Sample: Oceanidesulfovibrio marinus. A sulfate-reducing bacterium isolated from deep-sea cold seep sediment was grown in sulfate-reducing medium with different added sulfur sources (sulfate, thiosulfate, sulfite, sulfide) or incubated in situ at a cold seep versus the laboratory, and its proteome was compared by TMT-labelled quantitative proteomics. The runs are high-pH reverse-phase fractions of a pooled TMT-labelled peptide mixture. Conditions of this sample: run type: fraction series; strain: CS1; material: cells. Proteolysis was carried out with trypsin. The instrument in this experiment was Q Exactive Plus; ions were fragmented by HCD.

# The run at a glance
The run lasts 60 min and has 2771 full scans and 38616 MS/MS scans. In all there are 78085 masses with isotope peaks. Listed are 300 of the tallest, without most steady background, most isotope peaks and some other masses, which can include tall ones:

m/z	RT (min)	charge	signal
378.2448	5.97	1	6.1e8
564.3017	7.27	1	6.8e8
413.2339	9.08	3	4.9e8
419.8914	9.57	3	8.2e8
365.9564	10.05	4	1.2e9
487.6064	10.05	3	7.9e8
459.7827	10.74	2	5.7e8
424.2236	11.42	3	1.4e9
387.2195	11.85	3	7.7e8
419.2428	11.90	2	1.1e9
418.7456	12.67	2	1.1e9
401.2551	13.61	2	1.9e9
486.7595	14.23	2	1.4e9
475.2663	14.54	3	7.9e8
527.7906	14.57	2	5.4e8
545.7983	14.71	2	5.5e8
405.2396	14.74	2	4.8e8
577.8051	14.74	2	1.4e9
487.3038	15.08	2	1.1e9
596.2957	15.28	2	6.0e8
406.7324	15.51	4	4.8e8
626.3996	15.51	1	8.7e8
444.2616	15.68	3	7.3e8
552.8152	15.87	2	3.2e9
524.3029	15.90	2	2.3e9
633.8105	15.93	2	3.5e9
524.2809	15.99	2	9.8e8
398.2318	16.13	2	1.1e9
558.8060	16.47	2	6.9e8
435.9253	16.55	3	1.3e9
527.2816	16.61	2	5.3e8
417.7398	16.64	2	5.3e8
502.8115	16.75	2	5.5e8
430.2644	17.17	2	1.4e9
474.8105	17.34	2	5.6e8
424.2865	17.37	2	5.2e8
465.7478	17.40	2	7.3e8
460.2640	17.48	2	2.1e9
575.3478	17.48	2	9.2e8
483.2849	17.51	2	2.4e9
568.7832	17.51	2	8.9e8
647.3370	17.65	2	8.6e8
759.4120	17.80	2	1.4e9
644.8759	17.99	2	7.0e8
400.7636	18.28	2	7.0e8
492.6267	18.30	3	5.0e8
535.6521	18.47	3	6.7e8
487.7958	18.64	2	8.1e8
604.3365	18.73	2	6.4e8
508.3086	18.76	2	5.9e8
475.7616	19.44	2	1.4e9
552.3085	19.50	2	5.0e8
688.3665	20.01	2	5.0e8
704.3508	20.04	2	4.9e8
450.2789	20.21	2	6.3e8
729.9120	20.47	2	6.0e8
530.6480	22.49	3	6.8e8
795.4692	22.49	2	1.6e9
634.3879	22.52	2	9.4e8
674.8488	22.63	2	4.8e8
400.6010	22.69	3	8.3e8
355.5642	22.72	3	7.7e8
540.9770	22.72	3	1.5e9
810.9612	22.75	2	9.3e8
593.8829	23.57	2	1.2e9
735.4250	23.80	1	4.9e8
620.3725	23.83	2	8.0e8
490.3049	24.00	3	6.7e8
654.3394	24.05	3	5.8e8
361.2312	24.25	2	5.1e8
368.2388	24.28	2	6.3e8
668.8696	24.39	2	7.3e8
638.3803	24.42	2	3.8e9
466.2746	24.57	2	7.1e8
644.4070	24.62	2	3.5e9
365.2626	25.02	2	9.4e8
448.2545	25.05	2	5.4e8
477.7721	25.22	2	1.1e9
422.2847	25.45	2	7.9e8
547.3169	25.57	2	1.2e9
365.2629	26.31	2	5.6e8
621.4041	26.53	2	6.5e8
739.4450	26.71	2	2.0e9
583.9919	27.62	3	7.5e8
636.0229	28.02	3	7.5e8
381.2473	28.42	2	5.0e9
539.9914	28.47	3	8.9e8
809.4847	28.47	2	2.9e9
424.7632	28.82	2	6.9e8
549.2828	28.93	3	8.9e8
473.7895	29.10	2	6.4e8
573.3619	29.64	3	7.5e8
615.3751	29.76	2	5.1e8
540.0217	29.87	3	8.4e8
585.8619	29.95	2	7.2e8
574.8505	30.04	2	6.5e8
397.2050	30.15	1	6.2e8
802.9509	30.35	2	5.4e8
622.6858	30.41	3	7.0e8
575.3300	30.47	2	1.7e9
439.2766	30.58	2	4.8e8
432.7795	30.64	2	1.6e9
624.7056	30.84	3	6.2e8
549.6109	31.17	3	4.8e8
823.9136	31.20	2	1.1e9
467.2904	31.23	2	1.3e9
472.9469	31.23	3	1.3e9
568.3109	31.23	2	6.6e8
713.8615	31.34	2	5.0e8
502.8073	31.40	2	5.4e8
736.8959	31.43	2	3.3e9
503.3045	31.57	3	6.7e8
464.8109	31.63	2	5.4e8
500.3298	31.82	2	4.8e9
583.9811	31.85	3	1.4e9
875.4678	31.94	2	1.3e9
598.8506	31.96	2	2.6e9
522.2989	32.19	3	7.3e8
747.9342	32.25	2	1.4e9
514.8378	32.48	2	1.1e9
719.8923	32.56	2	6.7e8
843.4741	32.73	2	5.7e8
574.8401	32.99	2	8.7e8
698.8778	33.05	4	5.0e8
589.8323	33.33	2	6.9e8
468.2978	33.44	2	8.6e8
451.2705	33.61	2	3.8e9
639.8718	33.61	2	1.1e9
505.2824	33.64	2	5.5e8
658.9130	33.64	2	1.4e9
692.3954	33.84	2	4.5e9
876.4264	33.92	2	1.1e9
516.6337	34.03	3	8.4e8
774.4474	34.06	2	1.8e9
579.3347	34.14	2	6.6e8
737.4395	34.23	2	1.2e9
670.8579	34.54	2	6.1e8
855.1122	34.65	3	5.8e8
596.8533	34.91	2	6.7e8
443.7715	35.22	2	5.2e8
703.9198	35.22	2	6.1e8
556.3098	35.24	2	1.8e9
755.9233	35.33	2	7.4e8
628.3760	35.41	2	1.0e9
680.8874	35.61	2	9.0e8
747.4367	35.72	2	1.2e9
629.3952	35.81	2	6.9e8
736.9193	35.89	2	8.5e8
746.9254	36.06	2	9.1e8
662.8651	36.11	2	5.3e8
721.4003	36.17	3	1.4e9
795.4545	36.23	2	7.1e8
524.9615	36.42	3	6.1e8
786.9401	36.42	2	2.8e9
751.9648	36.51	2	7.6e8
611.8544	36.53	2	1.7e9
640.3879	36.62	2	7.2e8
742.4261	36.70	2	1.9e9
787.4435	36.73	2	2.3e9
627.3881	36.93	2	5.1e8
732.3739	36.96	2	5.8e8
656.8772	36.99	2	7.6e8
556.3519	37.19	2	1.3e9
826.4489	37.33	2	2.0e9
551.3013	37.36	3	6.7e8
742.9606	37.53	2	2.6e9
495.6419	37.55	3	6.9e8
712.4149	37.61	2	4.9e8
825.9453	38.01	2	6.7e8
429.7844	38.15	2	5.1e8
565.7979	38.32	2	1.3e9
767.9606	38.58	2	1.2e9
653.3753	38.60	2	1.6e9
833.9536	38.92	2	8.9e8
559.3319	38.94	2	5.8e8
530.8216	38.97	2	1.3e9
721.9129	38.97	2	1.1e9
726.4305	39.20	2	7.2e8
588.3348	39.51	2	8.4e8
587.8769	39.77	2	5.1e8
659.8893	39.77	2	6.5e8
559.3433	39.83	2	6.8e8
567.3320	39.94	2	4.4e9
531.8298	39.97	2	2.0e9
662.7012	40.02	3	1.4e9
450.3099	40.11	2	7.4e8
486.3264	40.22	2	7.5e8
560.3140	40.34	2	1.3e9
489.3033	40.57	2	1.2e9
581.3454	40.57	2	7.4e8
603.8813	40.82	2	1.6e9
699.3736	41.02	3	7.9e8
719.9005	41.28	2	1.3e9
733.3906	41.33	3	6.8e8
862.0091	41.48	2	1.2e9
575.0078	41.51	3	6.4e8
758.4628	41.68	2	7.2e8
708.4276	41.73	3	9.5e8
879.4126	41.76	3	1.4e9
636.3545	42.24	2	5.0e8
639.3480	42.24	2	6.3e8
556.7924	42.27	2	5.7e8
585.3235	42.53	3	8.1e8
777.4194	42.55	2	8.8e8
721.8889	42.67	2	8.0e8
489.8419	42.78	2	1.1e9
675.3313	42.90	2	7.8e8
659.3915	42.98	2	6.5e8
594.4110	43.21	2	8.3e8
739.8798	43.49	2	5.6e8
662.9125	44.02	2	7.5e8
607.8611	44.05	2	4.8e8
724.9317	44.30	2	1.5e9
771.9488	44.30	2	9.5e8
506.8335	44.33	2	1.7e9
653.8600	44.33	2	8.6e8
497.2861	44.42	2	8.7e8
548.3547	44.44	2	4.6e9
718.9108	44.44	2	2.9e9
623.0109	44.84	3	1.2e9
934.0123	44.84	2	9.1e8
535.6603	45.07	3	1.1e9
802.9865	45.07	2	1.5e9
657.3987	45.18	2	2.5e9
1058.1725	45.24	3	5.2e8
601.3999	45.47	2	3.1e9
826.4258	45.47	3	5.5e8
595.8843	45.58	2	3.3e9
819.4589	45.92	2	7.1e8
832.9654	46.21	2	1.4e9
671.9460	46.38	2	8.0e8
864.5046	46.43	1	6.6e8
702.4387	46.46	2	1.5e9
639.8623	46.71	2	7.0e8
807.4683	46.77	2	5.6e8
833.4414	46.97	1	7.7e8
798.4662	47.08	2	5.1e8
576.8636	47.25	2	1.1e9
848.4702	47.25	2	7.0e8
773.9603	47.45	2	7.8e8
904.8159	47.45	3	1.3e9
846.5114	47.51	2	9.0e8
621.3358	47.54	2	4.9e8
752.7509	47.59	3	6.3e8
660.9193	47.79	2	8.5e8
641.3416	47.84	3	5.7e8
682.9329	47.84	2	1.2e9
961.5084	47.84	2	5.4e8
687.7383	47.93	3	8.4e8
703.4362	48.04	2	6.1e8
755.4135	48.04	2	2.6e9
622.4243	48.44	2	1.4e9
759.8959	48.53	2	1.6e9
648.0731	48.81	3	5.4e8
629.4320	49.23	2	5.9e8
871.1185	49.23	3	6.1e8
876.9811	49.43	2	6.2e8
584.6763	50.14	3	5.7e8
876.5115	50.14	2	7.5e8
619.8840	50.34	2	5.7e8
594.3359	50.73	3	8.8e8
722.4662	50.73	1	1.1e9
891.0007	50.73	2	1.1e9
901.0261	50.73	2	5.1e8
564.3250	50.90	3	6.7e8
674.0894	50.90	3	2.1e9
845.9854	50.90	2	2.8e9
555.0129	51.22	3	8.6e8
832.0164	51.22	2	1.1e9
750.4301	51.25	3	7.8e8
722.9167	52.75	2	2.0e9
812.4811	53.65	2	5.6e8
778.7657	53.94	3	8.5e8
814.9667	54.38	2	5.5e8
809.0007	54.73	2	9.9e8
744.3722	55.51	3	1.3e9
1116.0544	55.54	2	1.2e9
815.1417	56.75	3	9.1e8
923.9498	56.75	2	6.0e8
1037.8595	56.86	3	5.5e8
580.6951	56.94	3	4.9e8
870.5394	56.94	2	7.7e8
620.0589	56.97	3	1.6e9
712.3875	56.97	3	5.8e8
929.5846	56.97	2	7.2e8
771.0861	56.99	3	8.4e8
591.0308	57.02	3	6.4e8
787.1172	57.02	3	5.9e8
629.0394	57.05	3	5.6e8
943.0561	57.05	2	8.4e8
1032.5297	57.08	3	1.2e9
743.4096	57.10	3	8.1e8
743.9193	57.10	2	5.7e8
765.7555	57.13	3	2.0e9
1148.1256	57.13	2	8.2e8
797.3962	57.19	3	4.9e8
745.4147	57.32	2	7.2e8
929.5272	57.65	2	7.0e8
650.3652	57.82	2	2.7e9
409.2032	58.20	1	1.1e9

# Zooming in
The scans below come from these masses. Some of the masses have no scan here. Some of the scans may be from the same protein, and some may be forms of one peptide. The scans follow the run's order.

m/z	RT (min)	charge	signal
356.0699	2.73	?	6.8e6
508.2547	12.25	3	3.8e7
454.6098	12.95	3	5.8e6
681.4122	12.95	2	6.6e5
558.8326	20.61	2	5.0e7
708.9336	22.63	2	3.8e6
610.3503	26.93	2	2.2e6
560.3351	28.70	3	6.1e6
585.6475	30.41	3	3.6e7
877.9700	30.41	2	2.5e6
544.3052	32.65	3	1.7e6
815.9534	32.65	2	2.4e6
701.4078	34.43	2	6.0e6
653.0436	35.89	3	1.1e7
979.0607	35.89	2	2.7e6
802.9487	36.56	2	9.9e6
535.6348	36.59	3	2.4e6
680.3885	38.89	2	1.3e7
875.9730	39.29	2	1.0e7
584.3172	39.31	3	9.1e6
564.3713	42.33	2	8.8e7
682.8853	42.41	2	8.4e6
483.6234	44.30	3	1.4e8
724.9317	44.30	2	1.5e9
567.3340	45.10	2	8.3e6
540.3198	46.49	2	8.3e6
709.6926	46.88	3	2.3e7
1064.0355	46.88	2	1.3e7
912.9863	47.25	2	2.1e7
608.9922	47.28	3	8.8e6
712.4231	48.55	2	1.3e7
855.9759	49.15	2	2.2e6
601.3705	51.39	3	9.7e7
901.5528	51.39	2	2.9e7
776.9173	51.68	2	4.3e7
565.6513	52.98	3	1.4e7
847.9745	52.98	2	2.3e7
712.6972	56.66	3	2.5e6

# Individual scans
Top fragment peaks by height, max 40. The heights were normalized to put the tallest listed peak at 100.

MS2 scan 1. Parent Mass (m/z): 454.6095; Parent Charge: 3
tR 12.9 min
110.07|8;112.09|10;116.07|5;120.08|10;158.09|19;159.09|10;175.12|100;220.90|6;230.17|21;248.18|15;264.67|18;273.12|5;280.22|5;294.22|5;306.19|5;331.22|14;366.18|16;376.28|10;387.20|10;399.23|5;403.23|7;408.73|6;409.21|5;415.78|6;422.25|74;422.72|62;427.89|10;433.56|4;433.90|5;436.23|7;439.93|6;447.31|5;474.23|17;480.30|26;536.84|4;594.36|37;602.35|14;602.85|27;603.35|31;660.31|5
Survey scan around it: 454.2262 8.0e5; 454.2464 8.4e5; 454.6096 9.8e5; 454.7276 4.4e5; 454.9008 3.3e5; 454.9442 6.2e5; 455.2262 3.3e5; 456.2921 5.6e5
Peak annotations:
175.12	y1
594.36	b7^2
480.30	b5^2
230.17	tag ion
158.09	y1-17
112.09	imm(R-17)
403.23	y3
415.78	b4^2
273.12	y2-17
294.22	b1^2
536.84	b6^2
Candidates:
#1 [TMT6plex]-K[TMT6plex]TAAEIDR [very strong, 98%]
From: Twin-arginine translocation pathway signal protein (E8L03_08860, A0ABX6NEK2)

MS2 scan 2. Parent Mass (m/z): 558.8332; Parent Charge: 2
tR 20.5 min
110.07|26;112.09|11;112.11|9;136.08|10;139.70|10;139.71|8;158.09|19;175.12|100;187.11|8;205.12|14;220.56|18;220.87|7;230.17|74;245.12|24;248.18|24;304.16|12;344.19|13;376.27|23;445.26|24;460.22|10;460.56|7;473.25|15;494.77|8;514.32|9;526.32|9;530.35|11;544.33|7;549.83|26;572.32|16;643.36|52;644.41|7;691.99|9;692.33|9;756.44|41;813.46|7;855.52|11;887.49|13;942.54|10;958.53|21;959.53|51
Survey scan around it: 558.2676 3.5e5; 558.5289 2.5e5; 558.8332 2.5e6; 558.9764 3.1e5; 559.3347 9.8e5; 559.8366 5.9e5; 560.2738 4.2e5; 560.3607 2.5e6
Peak annotations:
175.12	y1
230.17	tag ion
643.36	b5
756.44	b6
549.83	precursor-18^2
245.12	y2-17
445.26	a3
158.09	y1-17
572.32	b4
473.25	b3
344.19	y3-17
112.09	imm(R-17)
855.52	b7
942.54	b8
187.11	internal VS
544.33	a4
644.41	y6
Candidates:
#1 [TMT6plex]-GGEVAIVSR [very strong, 99%]
From: TIGR01777 family protein (E8L03_17015, A0ABX6NIP3)

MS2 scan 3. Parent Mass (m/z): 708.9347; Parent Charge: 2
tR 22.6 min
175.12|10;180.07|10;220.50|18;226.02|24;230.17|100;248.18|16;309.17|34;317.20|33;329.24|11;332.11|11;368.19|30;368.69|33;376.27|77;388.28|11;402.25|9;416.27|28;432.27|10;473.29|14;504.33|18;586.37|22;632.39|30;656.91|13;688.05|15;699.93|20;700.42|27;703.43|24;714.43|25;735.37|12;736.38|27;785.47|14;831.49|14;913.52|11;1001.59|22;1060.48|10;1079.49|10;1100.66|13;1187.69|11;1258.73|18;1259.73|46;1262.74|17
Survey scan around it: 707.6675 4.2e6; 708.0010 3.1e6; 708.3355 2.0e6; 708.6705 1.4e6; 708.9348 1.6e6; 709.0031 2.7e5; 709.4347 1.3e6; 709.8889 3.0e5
Peak annotations:
230.17	tag ion
376.27	y1
317.20	b1
632.39	y4
416.27	b2
700.42	precursor-17^2
714.43	b5
703.43	y5
586.37	b4
1001.59	y8
699.93	precursor-18^2
504.33	y2
831.49	y6
785.47	b6
473.29	b3
1100.66	y9
913.52	b8
388.28	a2
Candidates:
#1 [TMT6plex]-SVGLQAGAQK[TMT6plex] [very strong, 99%]
From: Twin-arginine translocation pathway signal protein (E8L03_08860, A0ABX6NEK2)

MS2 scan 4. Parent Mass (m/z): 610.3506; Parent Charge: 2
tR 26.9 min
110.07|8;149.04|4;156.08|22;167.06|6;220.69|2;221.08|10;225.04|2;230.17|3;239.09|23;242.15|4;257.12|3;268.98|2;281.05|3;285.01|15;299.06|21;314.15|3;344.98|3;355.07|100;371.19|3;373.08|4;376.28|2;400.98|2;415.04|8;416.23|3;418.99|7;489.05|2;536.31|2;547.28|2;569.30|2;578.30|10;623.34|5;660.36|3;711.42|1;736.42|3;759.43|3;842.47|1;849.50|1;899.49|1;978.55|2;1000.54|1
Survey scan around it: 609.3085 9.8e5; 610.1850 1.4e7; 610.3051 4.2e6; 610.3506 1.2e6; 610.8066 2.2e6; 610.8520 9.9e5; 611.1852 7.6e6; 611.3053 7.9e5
Peak annotations:
623.34	y3
242.15	b2
736.42	y4
371.19	b3
230.17	tag ion
376.28	y1
978.55	y6
536.31	y2
849.50	y5
Candidates:
#1 LQELLSC[Carbamidomethyl]K[TMT6plex] [strong, 90%]
From: UTP--glucose-1-phosphate uridylyltransferase (galU, A0A6P1ZF85)

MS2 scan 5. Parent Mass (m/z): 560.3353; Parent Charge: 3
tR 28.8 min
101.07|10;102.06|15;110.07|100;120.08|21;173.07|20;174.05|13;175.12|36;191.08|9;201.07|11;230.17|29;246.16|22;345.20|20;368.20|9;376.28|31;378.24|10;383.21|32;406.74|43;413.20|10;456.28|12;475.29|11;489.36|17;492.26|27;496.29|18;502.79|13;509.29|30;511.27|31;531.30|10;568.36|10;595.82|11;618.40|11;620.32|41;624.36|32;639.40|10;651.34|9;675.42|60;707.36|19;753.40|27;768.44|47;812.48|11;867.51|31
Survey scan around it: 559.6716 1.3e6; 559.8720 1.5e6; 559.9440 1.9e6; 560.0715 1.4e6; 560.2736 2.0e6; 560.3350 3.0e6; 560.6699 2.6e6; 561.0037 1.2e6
Peak annotations:
110.07	imm(H)
675.42	y4
768.44	b5
406.74	y5^2
376.28	y1
867.51	b6
230.17	tag ion
489.36	y2
102.06	imm(E)
502.79	b7^2
456.28	y6^2
618.40	y3
595.82	b9^2
812.48	y5
101.07	imm(Q)
531.30	b8^2
568.36	b3
639.40	b4
Candidates:
#1 [TMT6plex]-PLQAEVHGELK[TMT6plex] [very strong, 99%]
From: PilT/PilU family type 4a pilus ATPase (DQK91_14980, A0A6P1ZDQ2)

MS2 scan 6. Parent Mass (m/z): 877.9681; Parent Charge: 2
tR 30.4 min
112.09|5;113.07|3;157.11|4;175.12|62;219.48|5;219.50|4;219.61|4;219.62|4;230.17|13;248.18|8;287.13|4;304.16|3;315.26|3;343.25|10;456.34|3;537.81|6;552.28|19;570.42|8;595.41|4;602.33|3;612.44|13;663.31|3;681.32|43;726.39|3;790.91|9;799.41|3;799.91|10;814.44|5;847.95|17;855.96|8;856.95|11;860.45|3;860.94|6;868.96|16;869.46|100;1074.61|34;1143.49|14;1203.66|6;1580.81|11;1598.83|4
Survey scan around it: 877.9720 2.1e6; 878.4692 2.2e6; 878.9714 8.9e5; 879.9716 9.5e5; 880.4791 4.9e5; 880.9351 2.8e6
Peak annotations:
869.46	precursor-17^2
175.12	y1
681.32	y5
1074.61	b7
552.28	y4
868.96	precursor-18^2
1143.49	y9
612.44	b3
230.17	tag ion
1580.81	b11
343.25	b1
790.91	b11^2
1203.66	b8
537.81	b7^2
112.09	imm(R-17)
595.41	b3-17
157.11	y1-18
287.13	y2-17
315.26	a1
663.31	y5-18
456.34	b2
602.33	b8^2
304.16	y2
726.39	b10^2
Candidates:
#1 [TMT6plex]-ILRPYSDETFER [very strong, 99%]
From: Response regulator (DQK91_04695, A0A6P1ZK40)

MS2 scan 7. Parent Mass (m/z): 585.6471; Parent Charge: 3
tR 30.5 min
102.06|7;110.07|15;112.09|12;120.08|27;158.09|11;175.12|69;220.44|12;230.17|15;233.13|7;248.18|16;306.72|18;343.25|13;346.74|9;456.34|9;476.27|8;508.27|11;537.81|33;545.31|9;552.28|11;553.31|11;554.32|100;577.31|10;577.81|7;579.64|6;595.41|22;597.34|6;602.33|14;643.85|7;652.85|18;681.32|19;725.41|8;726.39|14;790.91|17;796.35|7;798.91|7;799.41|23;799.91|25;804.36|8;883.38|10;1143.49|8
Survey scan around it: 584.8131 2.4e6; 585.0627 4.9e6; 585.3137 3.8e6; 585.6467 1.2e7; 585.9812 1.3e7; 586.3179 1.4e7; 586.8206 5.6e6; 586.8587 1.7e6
The same neutral mass as scan 6, in a different charge state and at about the same time. Recurring here: scan 6's b7^2, b8^2, b10^2, b11^2, y1, y4, y5 and y9.
Peak annotations:
175.12	y1
537.81	b7^2
120.08	imm(F)
595.41	b3-17
681.32	y5
306.72	b3^2
652.85	b9^2
790.91	b11^2
230.17	tag ion
726.39	b10^2
602.33	b8^2
343.25	b1
112.09	imm(R-17)
158.09	y1-17
552.28	y4
883.38	y7
346.74	b4-17^2
456.34	b2
1143.49	y9
643.85	b9-18^2
102.06	imm(E)
796.35	y6
579.64	precursor-18^3
Candidates:
#1 [TMT6plex]-ILRPYSDETFER [very strong, 99%]
From: Response regulator (DQK91_04695, A0A6P1ZK40)

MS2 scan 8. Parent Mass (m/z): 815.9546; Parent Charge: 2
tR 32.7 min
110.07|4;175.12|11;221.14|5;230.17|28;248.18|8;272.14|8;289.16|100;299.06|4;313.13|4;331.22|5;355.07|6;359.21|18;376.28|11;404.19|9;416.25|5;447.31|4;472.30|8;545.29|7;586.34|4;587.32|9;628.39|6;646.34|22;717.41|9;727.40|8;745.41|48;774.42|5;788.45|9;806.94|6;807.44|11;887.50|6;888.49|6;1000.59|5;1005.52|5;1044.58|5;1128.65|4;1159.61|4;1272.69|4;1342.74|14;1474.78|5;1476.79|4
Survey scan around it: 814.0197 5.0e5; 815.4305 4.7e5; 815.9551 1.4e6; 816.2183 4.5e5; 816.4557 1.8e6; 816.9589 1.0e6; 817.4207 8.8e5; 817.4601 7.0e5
Peak annotations:
289.16	y2
230.17	tag ion
359.21	b1
1342.74	b10
175.12	y1
807.44	precursor-17^2
404.19	y3
272.14	y2-17
472.30	b2
887.50	b6
806.94	precursor-18^2
331.22	a1
1000.59	b7
774.42	b5
1128.65	b8
1272.69	y11
1159.61	y10
586.34	b3
Candidates:
#1 [TMT6plex]-EINSTIIQVN[Deamidated]NR [very strong, 99%]
From: indole-3-glycerol-phosphate synthase (E8L03_13425, A0ABX6NGZ5)

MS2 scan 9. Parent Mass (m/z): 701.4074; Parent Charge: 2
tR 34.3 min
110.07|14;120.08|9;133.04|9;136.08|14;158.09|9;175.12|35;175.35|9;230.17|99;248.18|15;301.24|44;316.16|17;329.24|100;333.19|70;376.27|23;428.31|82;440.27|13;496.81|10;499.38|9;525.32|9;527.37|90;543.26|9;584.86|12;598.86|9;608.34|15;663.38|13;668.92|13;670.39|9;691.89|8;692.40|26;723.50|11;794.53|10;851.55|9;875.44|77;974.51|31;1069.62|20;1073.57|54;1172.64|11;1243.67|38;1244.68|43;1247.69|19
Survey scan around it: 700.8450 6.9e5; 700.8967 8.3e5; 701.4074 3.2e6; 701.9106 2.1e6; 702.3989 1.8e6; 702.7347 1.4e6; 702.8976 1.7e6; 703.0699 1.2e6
Peak annotations:
329.24	b1
230.17	tag ion
527.37	b3
428.31	b2
875.44	y8
333.19	y3
1073.57	y10
301.24	a1
175.12	y1
974.51	y9
692.40	precursor-18^2
1069.62	b8
316.16	y3-17
723.50	b5
794.53	b6
851.55	b7
499.38	a3
158.09	y1-17
543.26	internal PVAGW[Dioxidation]
Candidates:
#1 [TMT6plex]-VVVPVAGW[Dioxidation]GTR [strong, 90%]
From: UTP--glucose-1-phosphate uridylyltransferase (galU, A0A6P1ZF85)

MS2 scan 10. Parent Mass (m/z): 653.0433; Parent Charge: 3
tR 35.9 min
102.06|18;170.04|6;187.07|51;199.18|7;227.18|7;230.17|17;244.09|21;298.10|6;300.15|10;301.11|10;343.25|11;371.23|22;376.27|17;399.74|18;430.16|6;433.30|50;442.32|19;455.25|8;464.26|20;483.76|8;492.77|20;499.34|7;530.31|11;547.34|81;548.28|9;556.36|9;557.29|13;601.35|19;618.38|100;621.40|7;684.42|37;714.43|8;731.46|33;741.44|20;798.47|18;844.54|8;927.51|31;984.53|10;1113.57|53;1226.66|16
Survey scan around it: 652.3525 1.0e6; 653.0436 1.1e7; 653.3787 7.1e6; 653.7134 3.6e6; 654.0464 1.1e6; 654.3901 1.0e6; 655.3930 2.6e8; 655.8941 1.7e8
Peak annotations:
618.38	y4
547.34	y3
1113.57	b10
187.07	internal GE
433.30	y2
684.42	b5
731.46	y5
927.51	b8
244.09	internal GGE
741.44	b6
601.35	y4-17
442.32	b2
798.47	b7
102.06	imm(E)
376.27	y1
230.17	tag ion
1226.66	b11
343.25	b1
530.31	y3-17
300.15	internal GEL
984.53	b9
301.11	internal GGEG
556.36	b4
844.54	y6
714.43	y5-17
227.18	internal LL
499.34	b3
199.18	internal LL-28
Candidates:
#1 [TMT6plex]-IVGGQGGEGELLANGK[TMT6plex] [very strong, 99%]
From: Twin-arginine translocation pathway signal protein (E8L03_08860, A0ABX6NEK2)

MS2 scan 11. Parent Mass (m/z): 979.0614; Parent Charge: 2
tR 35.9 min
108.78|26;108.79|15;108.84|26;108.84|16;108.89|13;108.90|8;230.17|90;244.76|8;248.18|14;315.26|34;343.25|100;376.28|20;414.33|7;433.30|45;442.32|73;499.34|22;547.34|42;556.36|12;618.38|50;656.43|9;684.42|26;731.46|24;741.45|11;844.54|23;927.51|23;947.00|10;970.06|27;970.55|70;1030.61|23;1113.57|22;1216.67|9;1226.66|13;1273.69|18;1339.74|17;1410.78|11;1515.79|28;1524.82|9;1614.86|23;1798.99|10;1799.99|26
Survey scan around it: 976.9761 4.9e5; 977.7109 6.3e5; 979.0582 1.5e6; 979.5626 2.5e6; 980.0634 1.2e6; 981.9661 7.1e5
Same neutral mass as scan 10, at another charge and at about the same time. The peaks in common include that scan's b10, b11, y1, y2, y3, y4, y5 and y6.
Peak annotations:
343.25	b1
230.17	tag ion
442.32	b2
970.55	precursor-17^2
618.38	y4
433.30	y2
547.34	y3
315.26	a1
1515.79	y14
970.06	precursor-18^2
684.42	b5
731.46	y5
844.54	y6
1614.86	y15
1030.61	y8
927.51	b8
1113.57	b10
499.34	b3
376.28	y1
1273.69	y11
1339.74	b12
1226.66	b11
556.36	b4
1410.78	b13
741.45	b6
1524.82	b14
1216.67	y10
656.43	a5
414.33	a2
Candidates:
#1 [TMT6plex]-IVGGQGGEGELLANGK[TMT6plex] [very strong, 99%]
From: Twin-arginine translocation pathway signal protein (E8L03_08860, A0ABX6NEK2)

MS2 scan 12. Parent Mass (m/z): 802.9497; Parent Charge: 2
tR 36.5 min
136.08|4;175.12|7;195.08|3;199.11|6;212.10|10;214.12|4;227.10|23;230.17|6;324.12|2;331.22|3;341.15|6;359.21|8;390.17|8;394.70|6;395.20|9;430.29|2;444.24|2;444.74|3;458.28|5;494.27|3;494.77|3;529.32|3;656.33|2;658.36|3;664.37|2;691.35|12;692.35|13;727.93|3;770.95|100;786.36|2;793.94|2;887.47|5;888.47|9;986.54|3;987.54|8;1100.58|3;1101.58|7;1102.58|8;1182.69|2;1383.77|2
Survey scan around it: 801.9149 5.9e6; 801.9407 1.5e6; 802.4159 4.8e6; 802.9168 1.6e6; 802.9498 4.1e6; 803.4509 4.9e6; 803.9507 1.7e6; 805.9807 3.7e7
Peak annotations:
770.95	precursor-64^2
359.21	b1
175.12	y1
230.17	tag ion
458.28	b2
529.32	b3
658.36	b4
331.22	a1
1182.69	y11-64
793.94	precursor-18^2
430.29	a2
Candidates:
#1 [TMT6plex]-EVAEM[Oxidation]VNIISVR [strong, 90%]
From: UTP--glucose-1-phosphate uridylyltransferase (galU, A0A6P1ZF85)

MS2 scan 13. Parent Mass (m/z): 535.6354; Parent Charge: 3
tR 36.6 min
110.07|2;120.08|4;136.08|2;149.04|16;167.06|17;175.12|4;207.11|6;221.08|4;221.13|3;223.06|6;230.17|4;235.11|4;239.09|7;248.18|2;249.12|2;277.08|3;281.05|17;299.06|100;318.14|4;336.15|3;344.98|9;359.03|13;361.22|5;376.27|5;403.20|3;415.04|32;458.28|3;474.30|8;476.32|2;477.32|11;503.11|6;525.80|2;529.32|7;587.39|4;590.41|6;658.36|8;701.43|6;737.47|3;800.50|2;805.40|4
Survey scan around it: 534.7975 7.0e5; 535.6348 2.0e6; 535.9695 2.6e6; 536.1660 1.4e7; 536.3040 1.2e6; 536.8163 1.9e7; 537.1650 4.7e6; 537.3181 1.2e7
The same neutral mass as scan 12, in a different charge state and at about the same time. Shared peaks include that scan's b2, b3, b4 and y1.
Peak annotations:
474.30	y4
658.36	b4
529.32	b3
701.43	y6
361.22	y3
805.40	b5
587.39	y5
175.12	y1
230.17	tag ion
458.28	b2
800.50	y7
Candidates:
#1 [TMT6plex]-EVAEM[Oxidation]VNIISVR [strong, 90%]
From: UTP--glucose-1-phosphate uridylyltransferase (galU, A0A6P1ZF85)

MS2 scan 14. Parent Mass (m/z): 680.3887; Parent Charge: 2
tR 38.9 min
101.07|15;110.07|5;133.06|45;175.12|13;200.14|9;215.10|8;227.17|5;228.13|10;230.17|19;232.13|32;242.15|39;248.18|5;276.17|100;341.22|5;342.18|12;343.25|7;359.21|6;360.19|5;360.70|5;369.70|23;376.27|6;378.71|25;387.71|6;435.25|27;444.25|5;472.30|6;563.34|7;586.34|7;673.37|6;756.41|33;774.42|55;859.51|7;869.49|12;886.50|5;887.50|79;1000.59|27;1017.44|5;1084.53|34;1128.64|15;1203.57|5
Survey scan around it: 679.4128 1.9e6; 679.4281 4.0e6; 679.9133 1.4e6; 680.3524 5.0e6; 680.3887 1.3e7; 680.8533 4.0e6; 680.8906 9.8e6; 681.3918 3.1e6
Against scan 8, the neutral mass is about 271.13 Da lighter. Recurring here: scan 8's b1, b2, b3, b5, b6, b7 and b8. Moved by the same mass: scan 8's y3 to 133.06 (y1 here).
Peak annotations:
887.50	b6
774.42	b5
133.06	y1
242.15	internal IQ
756.41	b5-18
232.13	y2
1000.59	b7
230.17	tag ion
101.07	imm(Q)
1128.64	b8
869.49	b6-18
342.18	y3-18
228.13	internal IN
200.14	internal IN-28
215.10	y2-17
859.51	a6
586.34	b3
359.21	b1
673.37	b4
472.30	b2
341.22	internal IQV
227.17	internal II
360.19	y3
Candidates:
#1 [TMT6plex]-EINSTIIQVN [very strong, 99%]
From: indole-3-glycerol-phosphate synthase (E8L03_13425, A0ABX6NGZ5)

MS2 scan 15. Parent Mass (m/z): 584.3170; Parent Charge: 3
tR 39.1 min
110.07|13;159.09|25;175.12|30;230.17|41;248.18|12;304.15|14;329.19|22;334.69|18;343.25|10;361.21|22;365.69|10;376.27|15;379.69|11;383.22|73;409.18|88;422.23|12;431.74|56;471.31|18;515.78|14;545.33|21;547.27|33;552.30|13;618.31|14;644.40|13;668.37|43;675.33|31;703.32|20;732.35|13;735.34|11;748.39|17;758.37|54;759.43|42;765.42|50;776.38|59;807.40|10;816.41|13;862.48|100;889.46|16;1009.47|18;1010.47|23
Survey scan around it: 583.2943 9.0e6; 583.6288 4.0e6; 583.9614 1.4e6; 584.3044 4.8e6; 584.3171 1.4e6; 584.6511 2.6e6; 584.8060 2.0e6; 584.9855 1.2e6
Peak annotations:
862.48	y8
383.22	y7^2
776.38	b6
431.74	y8^2
758.37	b6-18
765.42	y7
668.37	y6
230.17	tag ion
547.27	b3
675.33	b5
175.12	y1
361.21	b1
329.19	y3
334.69	y6^2
748.39	a6
889.46	b7
618.31	b4
Candidates:
#1 [TMT6plex]-MADAGTLPPPLEGPR [very strong, 99%]
From: indole-3-glycerol-phosphate synthase (E8L03_13425, A0ABX6NGZ5)

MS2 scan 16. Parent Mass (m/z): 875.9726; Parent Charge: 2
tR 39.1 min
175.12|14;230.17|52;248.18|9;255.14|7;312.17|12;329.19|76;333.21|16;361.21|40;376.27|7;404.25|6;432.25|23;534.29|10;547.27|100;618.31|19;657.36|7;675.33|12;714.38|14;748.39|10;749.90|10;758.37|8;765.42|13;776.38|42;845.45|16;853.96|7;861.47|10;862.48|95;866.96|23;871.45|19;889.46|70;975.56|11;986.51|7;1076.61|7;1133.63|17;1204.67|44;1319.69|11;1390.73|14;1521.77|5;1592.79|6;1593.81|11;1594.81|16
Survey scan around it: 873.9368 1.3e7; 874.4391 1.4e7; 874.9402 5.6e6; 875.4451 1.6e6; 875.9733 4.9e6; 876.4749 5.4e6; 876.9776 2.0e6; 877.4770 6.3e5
The same neutral mass as scan 15, at another charge and at about the same time. Shared peaks include scan 15's b4, b5, b6, b7, y1, y3, y7 and y8.
Peak annotations:
547.27	b3
862.48	y8
329.19	y3
889.46	b7
230.17	tag ion
1204.67	y12
776.38	b6
361.21	b1
432.25	b2
866.96	precursor-18^2
871.45	b7-18
618.31	b4
1133.63	y11
333.21	a1
845.45	y8-17
175.12	y1
1390.73	y14
765.42	y7
675.33	b5
312.17	y3-17
975.56	y9
1319.69	y13
748.39	y7-17
861.47	a7
534.29	internal PPPLE
758.37	b6-18
1076.61	y10
255.14	y2-17
986.51	b8
404.25	a2
Candidates:
#1 [TMT6plex]-MADAGTLPPPLEGPR [very strong, 99%]
From: indole-3-glycerol-phosphate synthase (E8L03_13425, A0ABX6NGZ5)

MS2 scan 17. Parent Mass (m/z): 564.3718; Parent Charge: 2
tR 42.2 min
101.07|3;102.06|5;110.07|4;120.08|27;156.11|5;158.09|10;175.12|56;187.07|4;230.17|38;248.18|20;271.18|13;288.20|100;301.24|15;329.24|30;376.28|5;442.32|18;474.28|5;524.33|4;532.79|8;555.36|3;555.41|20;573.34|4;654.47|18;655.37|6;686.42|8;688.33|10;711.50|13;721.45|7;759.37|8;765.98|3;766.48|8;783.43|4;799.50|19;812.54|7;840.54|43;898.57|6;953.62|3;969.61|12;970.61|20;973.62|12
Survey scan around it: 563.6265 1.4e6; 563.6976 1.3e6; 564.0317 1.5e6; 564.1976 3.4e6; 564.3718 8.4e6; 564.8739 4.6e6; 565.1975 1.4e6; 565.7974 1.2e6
Peak annotations:
288.20	y2
175.12	y1
840.54	b6
230.17	tag ion
329.24	b1
555.41	b3
799.50	y7
442.32	b2
654.47	b4
301.24	a1
271.18	y2-17
711.50	b5
158.09	y1-17
686.42	y6
812.54	a6
102.06	imm(E)
187.07	internal GE
953.62	b7
555.36	precursor-18^2
Candidates:
#1 [TMT6plex]-VILVGEIR [very strong, 99%]
From: PilT/PilU family type 4a pilus ATPase (DQK91_14980, A0A6P1ZDQ2)

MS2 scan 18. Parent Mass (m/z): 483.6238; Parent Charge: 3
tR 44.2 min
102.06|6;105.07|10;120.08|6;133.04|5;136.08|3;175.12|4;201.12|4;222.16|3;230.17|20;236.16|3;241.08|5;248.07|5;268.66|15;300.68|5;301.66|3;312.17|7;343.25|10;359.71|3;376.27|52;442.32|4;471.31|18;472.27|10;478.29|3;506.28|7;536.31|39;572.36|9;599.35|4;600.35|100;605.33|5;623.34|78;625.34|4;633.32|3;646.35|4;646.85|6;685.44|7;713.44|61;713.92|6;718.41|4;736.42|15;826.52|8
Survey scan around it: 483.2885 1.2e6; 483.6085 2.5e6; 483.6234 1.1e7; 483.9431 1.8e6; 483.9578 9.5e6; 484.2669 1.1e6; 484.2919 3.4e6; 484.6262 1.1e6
Relative to scan 4, the neutral mass is about 229.16 Da heavier. The peaks in common include scan 4's y1, y2, y3 and y4. Shifted by that mass: scan 4's b2 to 471.31, b3 to 600.35.
Peak annotations:
600.35	b3
623.34	y3
713.44	b4
376.27	y1
536.31	y2
230.17	tag ion
471.31	b2
736.42	y4
268.66	y2^2
343.25	b1
572.36	a3
826.52	b5
685.44	a4
312.17	y3^2
102.06	imm(E)
248.07	internal SC[Carbamidomethyl]
133.04	imm(C(cam))
605.33	y3-18
718.41	y4-18
201.12	internal LS
359.71	y4-18^2
Candidates:
#1 [TMT6plex]-LQELLSC[Carbamidomethyl]K[TMT6plex] [very strong, 99%]
From: UTP--glucose-1-phosphate uridylyltransferase (galU, A0A6P1ZF85)

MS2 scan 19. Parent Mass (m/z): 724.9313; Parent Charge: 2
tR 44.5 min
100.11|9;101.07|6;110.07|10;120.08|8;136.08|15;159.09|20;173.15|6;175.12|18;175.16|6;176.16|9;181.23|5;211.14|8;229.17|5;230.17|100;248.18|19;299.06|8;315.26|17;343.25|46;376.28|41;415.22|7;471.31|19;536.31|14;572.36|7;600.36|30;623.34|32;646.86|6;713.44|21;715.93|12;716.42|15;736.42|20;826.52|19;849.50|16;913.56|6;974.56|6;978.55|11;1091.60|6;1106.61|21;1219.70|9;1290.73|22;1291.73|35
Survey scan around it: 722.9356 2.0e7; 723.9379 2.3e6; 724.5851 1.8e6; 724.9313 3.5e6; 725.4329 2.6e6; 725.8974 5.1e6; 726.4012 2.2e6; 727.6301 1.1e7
The same neutral mass as scan 18, in a different charge state and at about the same time. The peaks in common include scan 18's b2, b3, b4, b5, y1, y2, y3 and y4.
Peak annotations:
230.17	tag ion
343.25	b1
376.28	y1
623.34	y3
600.36	b3
713.44	b4
1106.61	y7
736.42	y4
826.52	b5
471.31	b2
315.26	a1
849.50	y5
716.42	precursor-17^2
536.31	y2
715.93	precursor-18^2
978.55	y6
572.36	a3
101.07	imm(Q)
913.56	b6
Candidates:
#1 [TMT6plex]-LQELLSC[Carbamidomethyl]K[TMT6plex] [very strong, 99%]
From: UTP--glucose-1-phosphate uridylyltransferase (galU, A0A6P1ZF85)

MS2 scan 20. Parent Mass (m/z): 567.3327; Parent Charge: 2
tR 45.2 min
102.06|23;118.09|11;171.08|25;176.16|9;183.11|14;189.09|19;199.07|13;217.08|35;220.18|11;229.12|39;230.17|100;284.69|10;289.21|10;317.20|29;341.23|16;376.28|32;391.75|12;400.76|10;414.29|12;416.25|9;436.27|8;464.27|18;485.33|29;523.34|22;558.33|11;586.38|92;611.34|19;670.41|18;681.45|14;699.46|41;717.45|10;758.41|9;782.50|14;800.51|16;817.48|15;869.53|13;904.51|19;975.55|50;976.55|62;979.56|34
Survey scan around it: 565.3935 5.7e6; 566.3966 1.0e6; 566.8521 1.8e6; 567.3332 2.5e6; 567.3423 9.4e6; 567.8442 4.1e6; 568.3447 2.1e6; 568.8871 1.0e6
Peak annotations:
230.17	tag ion
586.38	b4
699.46	b5
229.12	y2-18
485.33	b3
102.06	imm(E)
800.51	b6
681.45	b5-18
782.50	b6-18
869.53	b7-18
414.29	b2
118.09	y1
558.33	precursor-18^2
Candidates:
#1 [TMT6plex]-ALATLTSEV [very strong, 99%]
From: indole-3-glycerol-phosphate synthase (E8L03_13425, A0ABX6NGZ5)

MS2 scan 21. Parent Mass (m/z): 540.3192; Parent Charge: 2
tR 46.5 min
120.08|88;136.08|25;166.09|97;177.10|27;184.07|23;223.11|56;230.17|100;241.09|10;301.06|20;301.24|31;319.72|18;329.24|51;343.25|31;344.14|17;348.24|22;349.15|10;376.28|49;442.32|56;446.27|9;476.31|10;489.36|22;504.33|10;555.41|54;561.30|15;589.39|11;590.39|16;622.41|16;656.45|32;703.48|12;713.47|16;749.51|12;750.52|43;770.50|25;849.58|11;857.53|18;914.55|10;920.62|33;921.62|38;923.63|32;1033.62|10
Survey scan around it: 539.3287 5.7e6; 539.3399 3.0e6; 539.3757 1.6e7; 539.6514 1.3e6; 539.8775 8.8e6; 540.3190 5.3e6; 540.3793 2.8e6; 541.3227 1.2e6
Peak annotations:
230.17	tag ion
166.09	y1
120.08	imm(F)
442.32	b2
223.11	y2
555.41	b3
656.45	b4
343.25	b1
770.50	b6
857.53	b7
713.47	b5
349.15	y4-18
914.55	b8
Candidates:
#1 [TMT6plex]-IVITGGSGF [very strong, 99%]
From: TIGR01777 family protein (E8L03_17015, A0ABX6NIP3)

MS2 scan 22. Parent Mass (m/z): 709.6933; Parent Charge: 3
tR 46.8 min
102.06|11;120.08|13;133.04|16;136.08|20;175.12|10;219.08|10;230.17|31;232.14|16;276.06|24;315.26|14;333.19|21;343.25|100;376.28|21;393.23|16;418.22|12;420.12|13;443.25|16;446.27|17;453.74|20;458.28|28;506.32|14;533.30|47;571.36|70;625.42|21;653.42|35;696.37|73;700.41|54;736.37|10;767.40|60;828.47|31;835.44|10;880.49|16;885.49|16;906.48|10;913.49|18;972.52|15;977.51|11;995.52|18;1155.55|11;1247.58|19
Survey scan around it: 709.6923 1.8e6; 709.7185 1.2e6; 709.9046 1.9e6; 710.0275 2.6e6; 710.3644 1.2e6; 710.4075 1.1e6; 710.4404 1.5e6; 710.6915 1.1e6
Peak annotations:
696.37	y6
571.36	b3
767.40	y7
700.41	b4
533.30	y5
230.17	tag ion
828.47	b5
458.28	b2
276.06	internal C[Carbamidomethyl]D
333.19	y3
136.08	imm(Y)
1247.58	b9
995.52	y9
446.27	y4
133.04	imm(C(cam))
232.14	y2
885.49	b6
880.49	y8
972.52	b7
420.12	internal GSC[Carbamidomethyl]D
102.06	imm(E)
1155.55	y10
977.51	y9-18
175.12	y1
Candidates:
#1 [TMT6plex]-DLIEQGSC[Carbamidomethyl]DLAYSLTGR [very strong, 98%]
From: PilT/PilU family type 4a pilus ATPase (DQK91_14980, A0A6P1ZDQ2)

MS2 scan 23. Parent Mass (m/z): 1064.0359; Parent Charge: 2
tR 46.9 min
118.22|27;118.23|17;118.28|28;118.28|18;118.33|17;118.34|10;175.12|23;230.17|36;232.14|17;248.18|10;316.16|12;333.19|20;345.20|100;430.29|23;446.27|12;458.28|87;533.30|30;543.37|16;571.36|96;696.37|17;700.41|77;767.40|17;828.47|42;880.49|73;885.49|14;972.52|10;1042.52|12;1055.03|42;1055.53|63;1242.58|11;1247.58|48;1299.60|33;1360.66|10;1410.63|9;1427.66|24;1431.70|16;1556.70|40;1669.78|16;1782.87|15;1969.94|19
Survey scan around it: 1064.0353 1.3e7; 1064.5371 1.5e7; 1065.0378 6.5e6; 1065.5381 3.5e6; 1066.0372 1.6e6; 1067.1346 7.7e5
Same neutral mass as scan 22, in a different charge state and at about the same time. Shared peaks include scan 22's y1, y2, y3, y4, y5, y6, y7 and y8.
Peak annotations:
345.20	b1
571.36	b3
458.28	b2
700.41	b4
880.49	y8
1055.53	precursor-17^2
1247.58	b9
828.47	b5
1055.03	precursor-18^2
1556.70	y14
230.17	tag ion
1299.60	y12
533.30	y5
1427.66	y13
175.12	y1
430.29	a2
333.19	y3
767.40	y7
696.37	y6
232.14	y2
1431.70	b11
543.37	a3
1669.78	y15
1782.87	y16
885.49	b6
446.27	y4
316.16	y3-17
1242.58	y11
972.52	b7
1360.66	b10
1410.63	y13-17
Candidates:
#1 [TMT6plex]-DLIEQGSC[Carbamidomethyl]DLAYSLTGR [very strong, 99%]
From: PilT/PilU family type 4a pilus ATPase (DQK91_14980, A0A6P1ZDQ2)

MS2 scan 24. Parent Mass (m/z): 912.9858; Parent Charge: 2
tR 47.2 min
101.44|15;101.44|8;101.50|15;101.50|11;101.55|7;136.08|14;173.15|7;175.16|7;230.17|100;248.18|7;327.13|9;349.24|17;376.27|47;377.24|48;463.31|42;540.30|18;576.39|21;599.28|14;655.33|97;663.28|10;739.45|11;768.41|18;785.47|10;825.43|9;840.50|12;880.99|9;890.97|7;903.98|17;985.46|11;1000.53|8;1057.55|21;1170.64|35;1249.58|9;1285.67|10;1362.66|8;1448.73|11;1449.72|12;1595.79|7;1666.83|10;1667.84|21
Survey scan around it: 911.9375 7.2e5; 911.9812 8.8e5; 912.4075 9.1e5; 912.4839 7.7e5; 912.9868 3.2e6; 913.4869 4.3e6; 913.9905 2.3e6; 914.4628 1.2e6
Peak annotations:
230.17	tag ion
655.33	b3
377.24	b1
376.27	y1
463.31	y2
1170.64	y8
1057.55	y7
576.39	y3
540.30	b2
768.41	b4
349.24	a1
903.98	precursor-18^2
136.08	imm(Y)
840.50	y5
985.46	b6
1448.73	y10
739.45	y4
1285.67	y9
1249.58	b8
825.43	b5
1000.53	y6
1362.66	b9
Candidates:
#1 [TMT6plex]-FYDLGC[Carbamidomethyl]TYLSK[TMT6plex] [very strong, 99%]
From: Response regulator (DQK91_04695, A0A6P1ZK40)

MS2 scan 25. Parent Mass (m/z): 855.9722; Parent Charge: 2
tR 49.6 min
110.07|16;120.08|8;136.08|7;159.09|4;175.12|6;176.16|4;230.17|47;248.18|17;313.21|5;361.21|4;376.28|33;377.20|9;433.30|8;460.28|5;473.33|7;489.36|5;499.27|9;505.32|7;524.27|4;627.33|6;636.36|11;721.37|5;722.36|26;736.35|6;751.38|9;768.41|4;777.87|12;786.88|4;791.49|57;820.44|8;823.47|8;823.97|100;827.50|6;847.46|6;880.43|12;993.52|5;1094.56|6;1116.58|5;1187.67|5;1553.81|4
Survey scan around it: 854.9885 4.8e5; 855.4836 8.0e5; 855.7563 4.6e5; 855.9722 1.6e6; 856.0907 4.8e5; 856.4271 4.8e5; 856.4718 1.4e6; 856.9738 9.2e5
Peak annotations:
823.97	precursor-64^2
230.17	tag ion
376.28	y1
377.20	b1
120.08	imm(F)
847.46	precursor-17^2
736.35	b4
1187.67	y10
460.28	b2-64
524.27	b2
Candidates:
#1 [TMT6plex]-M[Oxidation]FPDAAALAAMK[TMT6plex] [strong, 90%]
From: indole-3-glycerol-phosphate synthase (E8L03_13425, A0ABX6NGZ5)

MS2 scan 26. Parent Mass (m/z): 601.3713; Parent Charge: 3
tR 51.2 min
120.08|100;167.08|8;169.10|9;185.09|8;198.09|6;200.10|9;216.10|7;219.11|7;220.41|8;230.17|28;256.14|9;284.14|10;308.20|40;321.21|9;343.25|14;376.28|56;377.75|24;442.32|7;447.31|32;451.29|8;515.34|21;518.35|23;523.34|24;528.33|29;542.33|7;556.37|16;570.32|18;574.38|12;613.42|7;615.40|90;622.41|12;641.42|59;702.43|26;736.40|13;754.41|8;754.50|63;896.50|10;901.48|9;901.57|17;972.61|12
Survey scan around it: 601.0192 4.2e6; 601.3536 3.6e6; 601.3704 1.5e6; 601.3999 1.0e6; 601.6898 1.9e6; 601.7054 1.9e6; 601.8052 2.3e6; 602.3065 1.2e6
Peak annotations:
120.08	imm(F)
615.40	y4
754.50	b5
641.42	b4
376.28	y1
308.20	y4^2
447.31	y2
528.33	b3
230.17	tag ion
702.43	y5
518.35	y3
901.57	b6
972.61	b7
169.10	internal PA
200.10	internal AQ
185.09	internal SP
167.08	internal SP-18
219.11	internal FA
216.10	internal QS
613.42	a4
198.09	internal QS-18
Candidates:
#1 [TMT6plex]-ALNILFAQSPAAK[TMT6plex] [very strong, 98%]
From: Twin-arginine translocation pathway signal protein (E8L03_08860, A0ABX6NEK2)

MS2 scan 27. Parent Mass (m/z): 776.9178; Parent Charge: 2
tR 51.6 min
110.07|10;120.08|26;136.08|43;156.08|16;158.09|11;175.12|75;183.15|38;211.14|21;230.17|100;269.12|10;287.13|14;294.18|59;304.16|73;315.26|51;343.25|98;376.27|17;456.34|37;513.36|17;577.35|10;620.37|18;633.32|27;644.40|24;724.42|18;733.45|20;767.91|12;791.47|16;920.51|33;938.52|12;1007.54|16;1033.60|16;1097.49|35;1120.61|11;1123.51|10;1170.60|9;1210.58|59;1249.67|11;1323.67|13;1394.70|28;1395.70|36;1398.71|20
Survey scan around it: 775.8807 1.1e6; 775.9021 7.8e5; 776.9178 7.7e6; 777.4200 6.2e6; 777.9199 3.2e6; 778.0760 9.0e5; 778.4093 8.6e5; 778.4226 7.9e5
Peak annotations:
230.17	tag ion
343.25	b1
175.12	y1
304.16	y2
1210.58	y10
315.26	a1
456.34	b2
1097.49	y9
920.51	b6
633.32	y5
120.08	imm(F)
644.40	b4
513.36	b3
791.47	b5
1033.60	b7
287.13	y2-17
767.91	precursor-18^2
158.09	y1-17
1249.67	b9
Candidates:
#1 [TMT6plex]-IIGMFELSEER [very strong, 99%]
From: PilT/PilU family type 4a pilus ATPase (DQK91_14980, A0A6P1ZDQ2)

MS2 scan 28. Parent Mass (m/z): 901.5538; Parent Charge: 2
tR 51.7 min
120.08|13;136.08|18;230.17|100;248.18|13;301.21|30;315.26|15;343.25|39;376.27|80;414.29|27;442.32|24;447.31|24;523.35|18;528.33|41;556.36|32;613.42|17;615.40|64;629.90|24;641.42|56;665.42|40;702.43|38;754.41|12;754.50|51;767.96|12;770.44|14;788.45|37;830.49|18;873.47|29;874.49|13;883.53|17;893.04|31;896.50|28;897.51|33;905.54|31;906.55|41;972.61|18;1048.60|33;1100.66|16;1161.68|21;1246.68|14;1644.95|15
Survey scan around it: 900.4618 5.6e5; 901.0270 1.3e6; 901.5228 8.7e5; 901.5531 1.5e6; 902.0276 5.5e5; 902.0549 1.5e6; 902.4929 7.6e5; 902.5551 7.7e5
The same neutral mass as scan 26, in a different charge state and at about the same time. The peaks in common include that scan's b3, b4, b5, b7, y1, y2, y4 and y5.
Peak annotations:
230.17	tag ion
376.27	y1
615.40	y4
641.42	b4
754.50	b5
528.33	b3
702.43	y5
1048.60	y8
893.04	precursor-17^2
301.21	b1
414.29	b2
447.31	y2
1161.68	y9
830.49	y6
972.61	b7
613.42	a4
1100.66	b8
120.08	imm(F)
Candidates:
#1 [TMT6plex]-ALNILFAQSPAAK[TMT6plex] [very strong, 99%]
From: Twin-arginine translocation pathway signal protein (E8L03_08860, A0ABX6NEK2)

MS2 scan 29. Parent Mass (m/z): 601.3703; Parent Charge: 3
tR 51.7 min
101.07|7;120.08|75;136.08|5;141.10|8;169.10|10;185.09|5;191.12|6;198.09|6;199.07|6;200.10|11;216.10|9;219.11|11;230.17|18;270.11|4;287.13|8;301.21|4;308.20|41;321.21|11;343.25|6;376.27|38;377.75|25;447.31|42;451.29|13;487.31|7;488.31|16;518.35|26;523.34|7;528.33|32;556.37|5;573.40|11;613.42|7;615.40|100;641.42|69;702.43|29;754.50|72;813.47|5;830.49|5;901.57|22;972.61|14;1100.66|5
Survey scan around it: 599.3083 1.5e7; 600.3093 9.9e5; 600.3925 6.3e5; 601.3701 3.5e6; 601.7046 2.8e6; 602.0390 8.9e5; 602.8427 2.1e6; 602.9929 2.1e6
Same precursor as scan 26. The peaks in common include scan 26's b6, b7, y1, y2, y3, y4, y4^2 and y5.
Peak annotations:
615.40	y4
120.08	imm(F)
754.50	b5
641.42	b4
447.31	y2
308.20	y4^2
376.27	y1
528.33	b3
702.43	y5
518.35	y3
901.57	b6
230.17	tag ion
972.61	b7
200.10	internal AQ
219.11	internal FA
169.10	internal PA
216.10	internal QS
141.10	internal PA-28
287.13	internal AQS
613.42	a4
101.07	imm(Q)
191.12	internal FA-28
198.09	internal QS-18
813.47	y6-17
1100.66	b8
830.49	y6
185.09	internal SP
301.21	b1
Candidates:
#1 [TMT6plex]-ALNILFAQSPAAK[TMT6plex] [very strong, 99%]
From: Twin-arginine translocation pathway signal protein (E8L03_08860, A0ABX6NEK2)

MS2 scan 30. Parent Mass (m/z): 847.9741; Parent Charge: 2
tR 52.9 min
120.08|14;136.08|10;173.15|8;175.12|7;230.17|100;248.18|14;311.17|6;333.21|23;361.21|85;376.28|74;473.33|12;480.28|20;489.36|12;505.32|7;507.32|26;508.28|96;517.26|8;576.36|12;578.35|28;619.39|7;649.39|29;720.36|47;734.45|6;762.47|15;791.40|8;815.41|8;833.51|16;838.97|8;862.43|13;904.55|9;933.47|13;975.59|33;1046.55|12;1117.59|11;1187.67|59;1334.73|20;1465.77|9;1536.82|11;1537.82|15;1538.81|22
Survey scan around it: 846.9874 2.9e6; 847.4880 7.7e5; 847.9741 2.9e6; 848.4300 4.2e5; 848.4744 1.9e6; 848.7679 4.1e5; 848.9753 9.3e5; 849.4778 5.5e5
Against scan 25, this peptide measures about 16.00 Da lighter. Recurring here: that scan's y1 and y10. Moved by the same mass: scan 25's b1 to 361.21, b2 to 508.28, b4 to 720.36.
Peak annotations:
230.17	tag ion
508.28	b2
361.21	b1
376.28	y1
1187.67	y10
720.36	b4
975.59	y8
649.39	y4
578.35	y3
507.32	y2
333.21	a1
1334.73	y11
480.28	a2
833.51	y6
762.47	y5
120.08	imm(F)
933.47	b7
862.43	b6
1046.55	b8
1117.59	b9
904.55	y7
791.40	b5
838.97	precursor-18^2
Candidates:
#1 [TMT6plex]-MFPDAAALAAMK[TMT6plex] [very strong, 99%]
From: indole-3-glycerol-phosphate synthase (E8L03_13425, A0ABX6NGZ5)

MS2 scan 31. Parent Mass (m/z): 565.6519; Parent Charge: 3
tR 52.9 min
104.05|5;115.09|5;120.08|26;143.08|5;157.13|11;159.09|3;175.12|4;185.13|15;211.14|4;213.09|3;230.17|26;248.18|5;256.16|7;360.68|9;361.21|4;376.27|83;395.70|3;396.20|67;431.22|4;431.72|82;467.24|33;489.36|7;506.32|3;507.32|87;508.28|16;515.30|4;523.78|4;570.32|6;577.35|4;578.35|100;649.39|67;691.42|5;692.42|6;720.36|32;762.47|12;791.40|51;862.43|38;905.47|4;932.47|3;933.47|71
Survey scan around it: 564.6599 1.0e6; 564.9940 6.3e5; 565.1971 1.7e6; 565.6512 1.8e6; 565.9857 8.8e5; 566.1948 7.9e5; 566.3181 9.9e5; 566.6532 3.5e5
Same neutral mass as scan 30, at another charge and at about the same time. Recurring here: scan 30's b5, b6, b7, y1, y2, y3, y4 and y5.
Peak annotations:
578.35	y3
507.32	y2
376.27	y1
933.47	b7
649.39	y4
791.40	b5
862.43	b6
720.36	b4
230.17	tag ion
120.08	imm(F)
508.28	b2
185.13	internal AL
762.47	y5
157.13	internal AL-28
256.16	internal AAL
143.08	internal AA
115.09	internal AA-28
104.05	imm(M)
361.21	b1
905.47	a7
213.09	internal PD
Candidates:
#1 [TMT6plex]-MFPDAAALAAMK[TMT6plex] [very strong, 99%]
From: indole-3-glycerol-phosphate synthase (E8L03_13425, A0ABX6NGZ5)

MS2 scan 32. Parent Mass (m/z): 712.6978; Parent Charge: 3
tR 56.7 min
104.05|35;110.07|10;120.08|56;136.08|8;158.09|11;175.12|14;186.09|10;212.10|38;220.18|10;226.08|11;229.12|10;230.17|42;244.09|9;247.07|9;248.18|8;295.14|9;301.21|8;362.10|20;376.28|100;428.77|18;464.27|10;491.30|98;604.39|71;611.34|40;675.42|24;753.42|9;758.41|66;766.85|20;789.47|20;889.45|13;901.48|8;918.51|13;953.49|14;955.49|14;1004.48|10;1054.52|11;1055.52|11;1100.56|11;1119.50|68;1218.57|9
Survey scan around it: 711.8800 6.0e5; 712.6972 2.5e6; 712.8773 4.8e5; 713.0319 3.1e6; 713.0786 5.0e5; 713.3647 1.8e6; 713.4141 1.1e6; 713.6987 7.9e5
Peak annotations:
376.28	y1
491.30	y2
604.39	y3
1119.50	b7
758.41	b4
120.08	imm(F)
230.17	tag ion
611.34	b3
104.05	imm(M)
675.42	y4
362.10	internal MDD
789.47	y5
918.51	y6
889.45	b5
226.08	internal EN-18
158.09	internal NA-28
229.12	internal VE
464.27	b2
1004.48	b6
186.09	internal NA
1218.57	b8
247.07	internal MD
244.09	internal EN
136.08	imm(Y)
901.48	y6-17
301.21	b1
Candidates:
#1 [TMT6plex]-AYFFMDDVENALDK[TMT6plex] [very strong, 99%]
From: Response regulator (DQK91_04695, A0A6P1ZK40)

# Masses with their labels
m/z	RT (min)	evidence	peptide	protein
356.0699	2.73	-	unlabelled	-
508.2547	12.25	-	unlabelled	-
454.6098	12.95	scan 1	[TMT6plex]-K[TMT6plex]TAAEIDR	Twin-arginine translocation pathway signal protein (A0ABX6NEK2)
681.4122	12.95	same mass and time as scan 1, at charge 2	[TMT6plex]-K[TMT6plex]TAAEIDR	Twin-arginine translocation pathway signal protein (A0ABX6NEK2)
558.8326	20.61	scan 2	[TMT6plex]-GGEVAIVSR	TIGR01777 family protein (A0ABX6NIP3)
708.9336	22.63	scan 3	[TMT6plex]-SVGLQAGAQK[TMT6plex]	Twin-arginine translocation pathway signal protein (A0ABX6NEK2)
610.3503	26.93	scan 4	LQELLSC[Carbamidomethyl]K[TMT6plex]	galU
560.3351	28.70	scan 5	[TMT6plex]-PLQAEVHGELK[TMT6plex]	PilT/PilU family type 4a pilus ATPase (A0A6P1ZDQ2)
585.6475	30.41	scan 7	[TMT6plex]-ILRPYSDETFER	Response regulator (A0A6P1ZK40)
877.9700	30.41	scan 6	[TMT6plex]-ILRPYSDETFER	Response regulator (A0A6P1ZK40)
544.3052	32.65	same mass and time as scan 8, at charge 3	[TMT6plex]-EINSTIIQVN[Deamidated]NR	indole-3-glycerol-phosphate synthase (A0ABX6NGZ5)
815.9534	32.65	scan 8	[TMT6plex]-EINSTIIQVN[Deamidated]NR	indole-3-glycerol-phosphate synthase (A0ABX6NGZ5)
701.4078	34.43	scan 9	[TMT6plex]-VVVPVAGW[Dioxidation]GTR	galU
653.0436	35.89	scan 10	[TMT6plex]-IVGGQGGEGELLANGK[TMT6plex]	Twin-arginine translocation pathway signal protein (A0ABX6NEK2)
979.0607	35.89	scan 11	[TMT6plex]-IVGGQGGEGELLANGK[TMT6plex]	Twin-arginine translocation pathway signal protein (A0ABX6NEK2)
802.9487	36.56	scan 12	[TMT6plex]-EVAEM[Oxidation]VNIISVR	galU
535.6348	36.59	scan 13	[TMT6plex]-EVAEM[Oxidation]VNIISVR	galU
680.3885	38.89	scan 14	[TMT6plex]-EINSTIIQVN	indole-3-glycerol-phosphate synthase (A0ABX6NGZ5)
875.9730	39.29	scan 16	[TMT6plex]-MADAGTLPPPLEGPR	indole-3-glycerol-phosphate synthase (A0ABX6NGZ5)
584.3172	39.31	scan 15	[TMT6plex]-MADAGTLPPPLEGPR	indole-3-glycerol-phosphate synthase (A0ABX6NGZ5)
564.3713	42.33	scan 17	[TMT6plex]-VILVGEIR	PilT/PilU family type 4a pilus ATPase (A0A6P1ZDQ2)
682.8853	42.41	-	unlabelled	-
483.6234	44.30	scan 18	[TMT6plex]-LQELLSC[Carbamidomethyl]K[TMT6plex]	galU
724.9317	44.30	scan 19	[TMT6plex]-LQELLSC[Carbamidomethyl]K[TMT6plex]	galU
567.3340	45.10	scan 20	[TMT6plex]-ALATLTSEV	indole-3-glycerol-phosphate synthase (A0ABX6NGZ5)
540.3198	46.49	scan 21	[TMT6plex]-IVITGGSGF	TIGR01777 family protein (A0ABX6NIP3)
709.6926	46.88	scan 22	[TMT6plex]-DLIEQGSC[Carbamidomethyl]DLAYSLTGR	PilT/PilU family type 4a pilus ATPase (A0A6P1ZDQ2)
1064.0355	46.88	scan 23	[TMT6plex]-DLIEQGSC[Carbamidomethyl]DLAYSLTGR	PilT/PilU family type 4a pilus ATPase (A0A6P1ZDQ2)
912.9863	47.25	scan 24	[TMT6plex]-FYDLGC[Carbamidomethyl]TYLSK[TMT6plex]	Response regulator (A0A6P1ZK40)
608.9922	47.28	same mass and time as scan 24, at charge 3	[TMT6plex]-FYDLGC[Carbamidomethyl]TYLSK[TMT6plex]	Response regulator (A0A6P1ZK40)
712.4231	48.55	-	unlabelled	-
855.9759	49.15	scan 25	[TMT6plex]-M[Oxidation]FPDAAALAAMK[TMT6plex]	indole-3-glycerol-phosphate synthase (A0ABX6NGZ5)
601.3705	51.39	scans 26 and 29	[TMT6plex]-ALNILFAQSPAAK[TMT6plex]	Twin-arginine translocation pathway signal protein (A0ABX6NEK2)
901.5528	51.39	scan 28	[TMT6plex]-ALNILFAQSPAAK[TMT6plex]	Twin-arginine translocation pathway signal protein (A0ABX6NEK2)
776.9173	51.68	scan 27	[TMT6plex]-IIGMFELSEER	PilT/PilU family type 4a pilus ATPase (A0A6P1ZDQ2)
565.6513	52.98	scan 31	[TMT6plex]-MFPDAAALAAMK[TMT6plex]	indole-3-glycerol-phosphate synthase (A0ABX6NGZ5)
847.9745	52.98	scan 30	[TMT6plex]-MFPDAAALAAMK[TMT6plex]	indole-3-glycerol-phosphate synthase (A0ABX6NGZ5)
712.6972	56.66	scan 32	[TMT6plex]-AYFFMDDVENALDK[TMT6plex]	Response regulator (A0A6P1ZK40)

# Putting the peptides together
- Scans 1, 3, 10, 11, 26, 28 and 29: 4 peptides of Twin-arginine translocation pathway signal protein (E8L03_08860, A0ABX6NEK2). These scans cover residues 29-36, 41-53, 74-89 and 100-109 of its 185 residues.
- Scans 2 and 21: 2 peptides of TIGR01777 family protein (E8L03_17015, A0ABX6NIP3). These scans cover residues 3-11 and 24-32 of its 313 residues.
- Scans 4, 9, 12, 13, 18 and 19: 3 peptides of UTP--glucose-1-phosphate uridylyltransferase (galU, A0A6P1ZF85). These scans cover residues 6-16, 91-102 and 282-289 of its 289 residues.
- Scans 5, 17, 22, 23 and 27: 4 peptides of PilT/PilU family type 4a pilus ATPase (DQK91_14980, A0A6P1ZDQ2). These scans cover residues 30-40, 73-89, 210-217 and 251-261 of its 389 residues.
- Scans 6, 7, 24 and 32: 3 peptides of Response regulator (DQK91_04695, A0A6P1ZK40). These scans cover residues 119-130, 181-191 and 309-322 of its 375 residues.
- Scans 8, 14, 15, 16, 20, 25, 30 and 31: 5 peptides of indole-3-glycerol-phosphate synthase (E8L03_13425, A0ABX6NGZ5). These scans cover residues 19-33, 137-148, 173-184 and 247-255 of its 255 residues.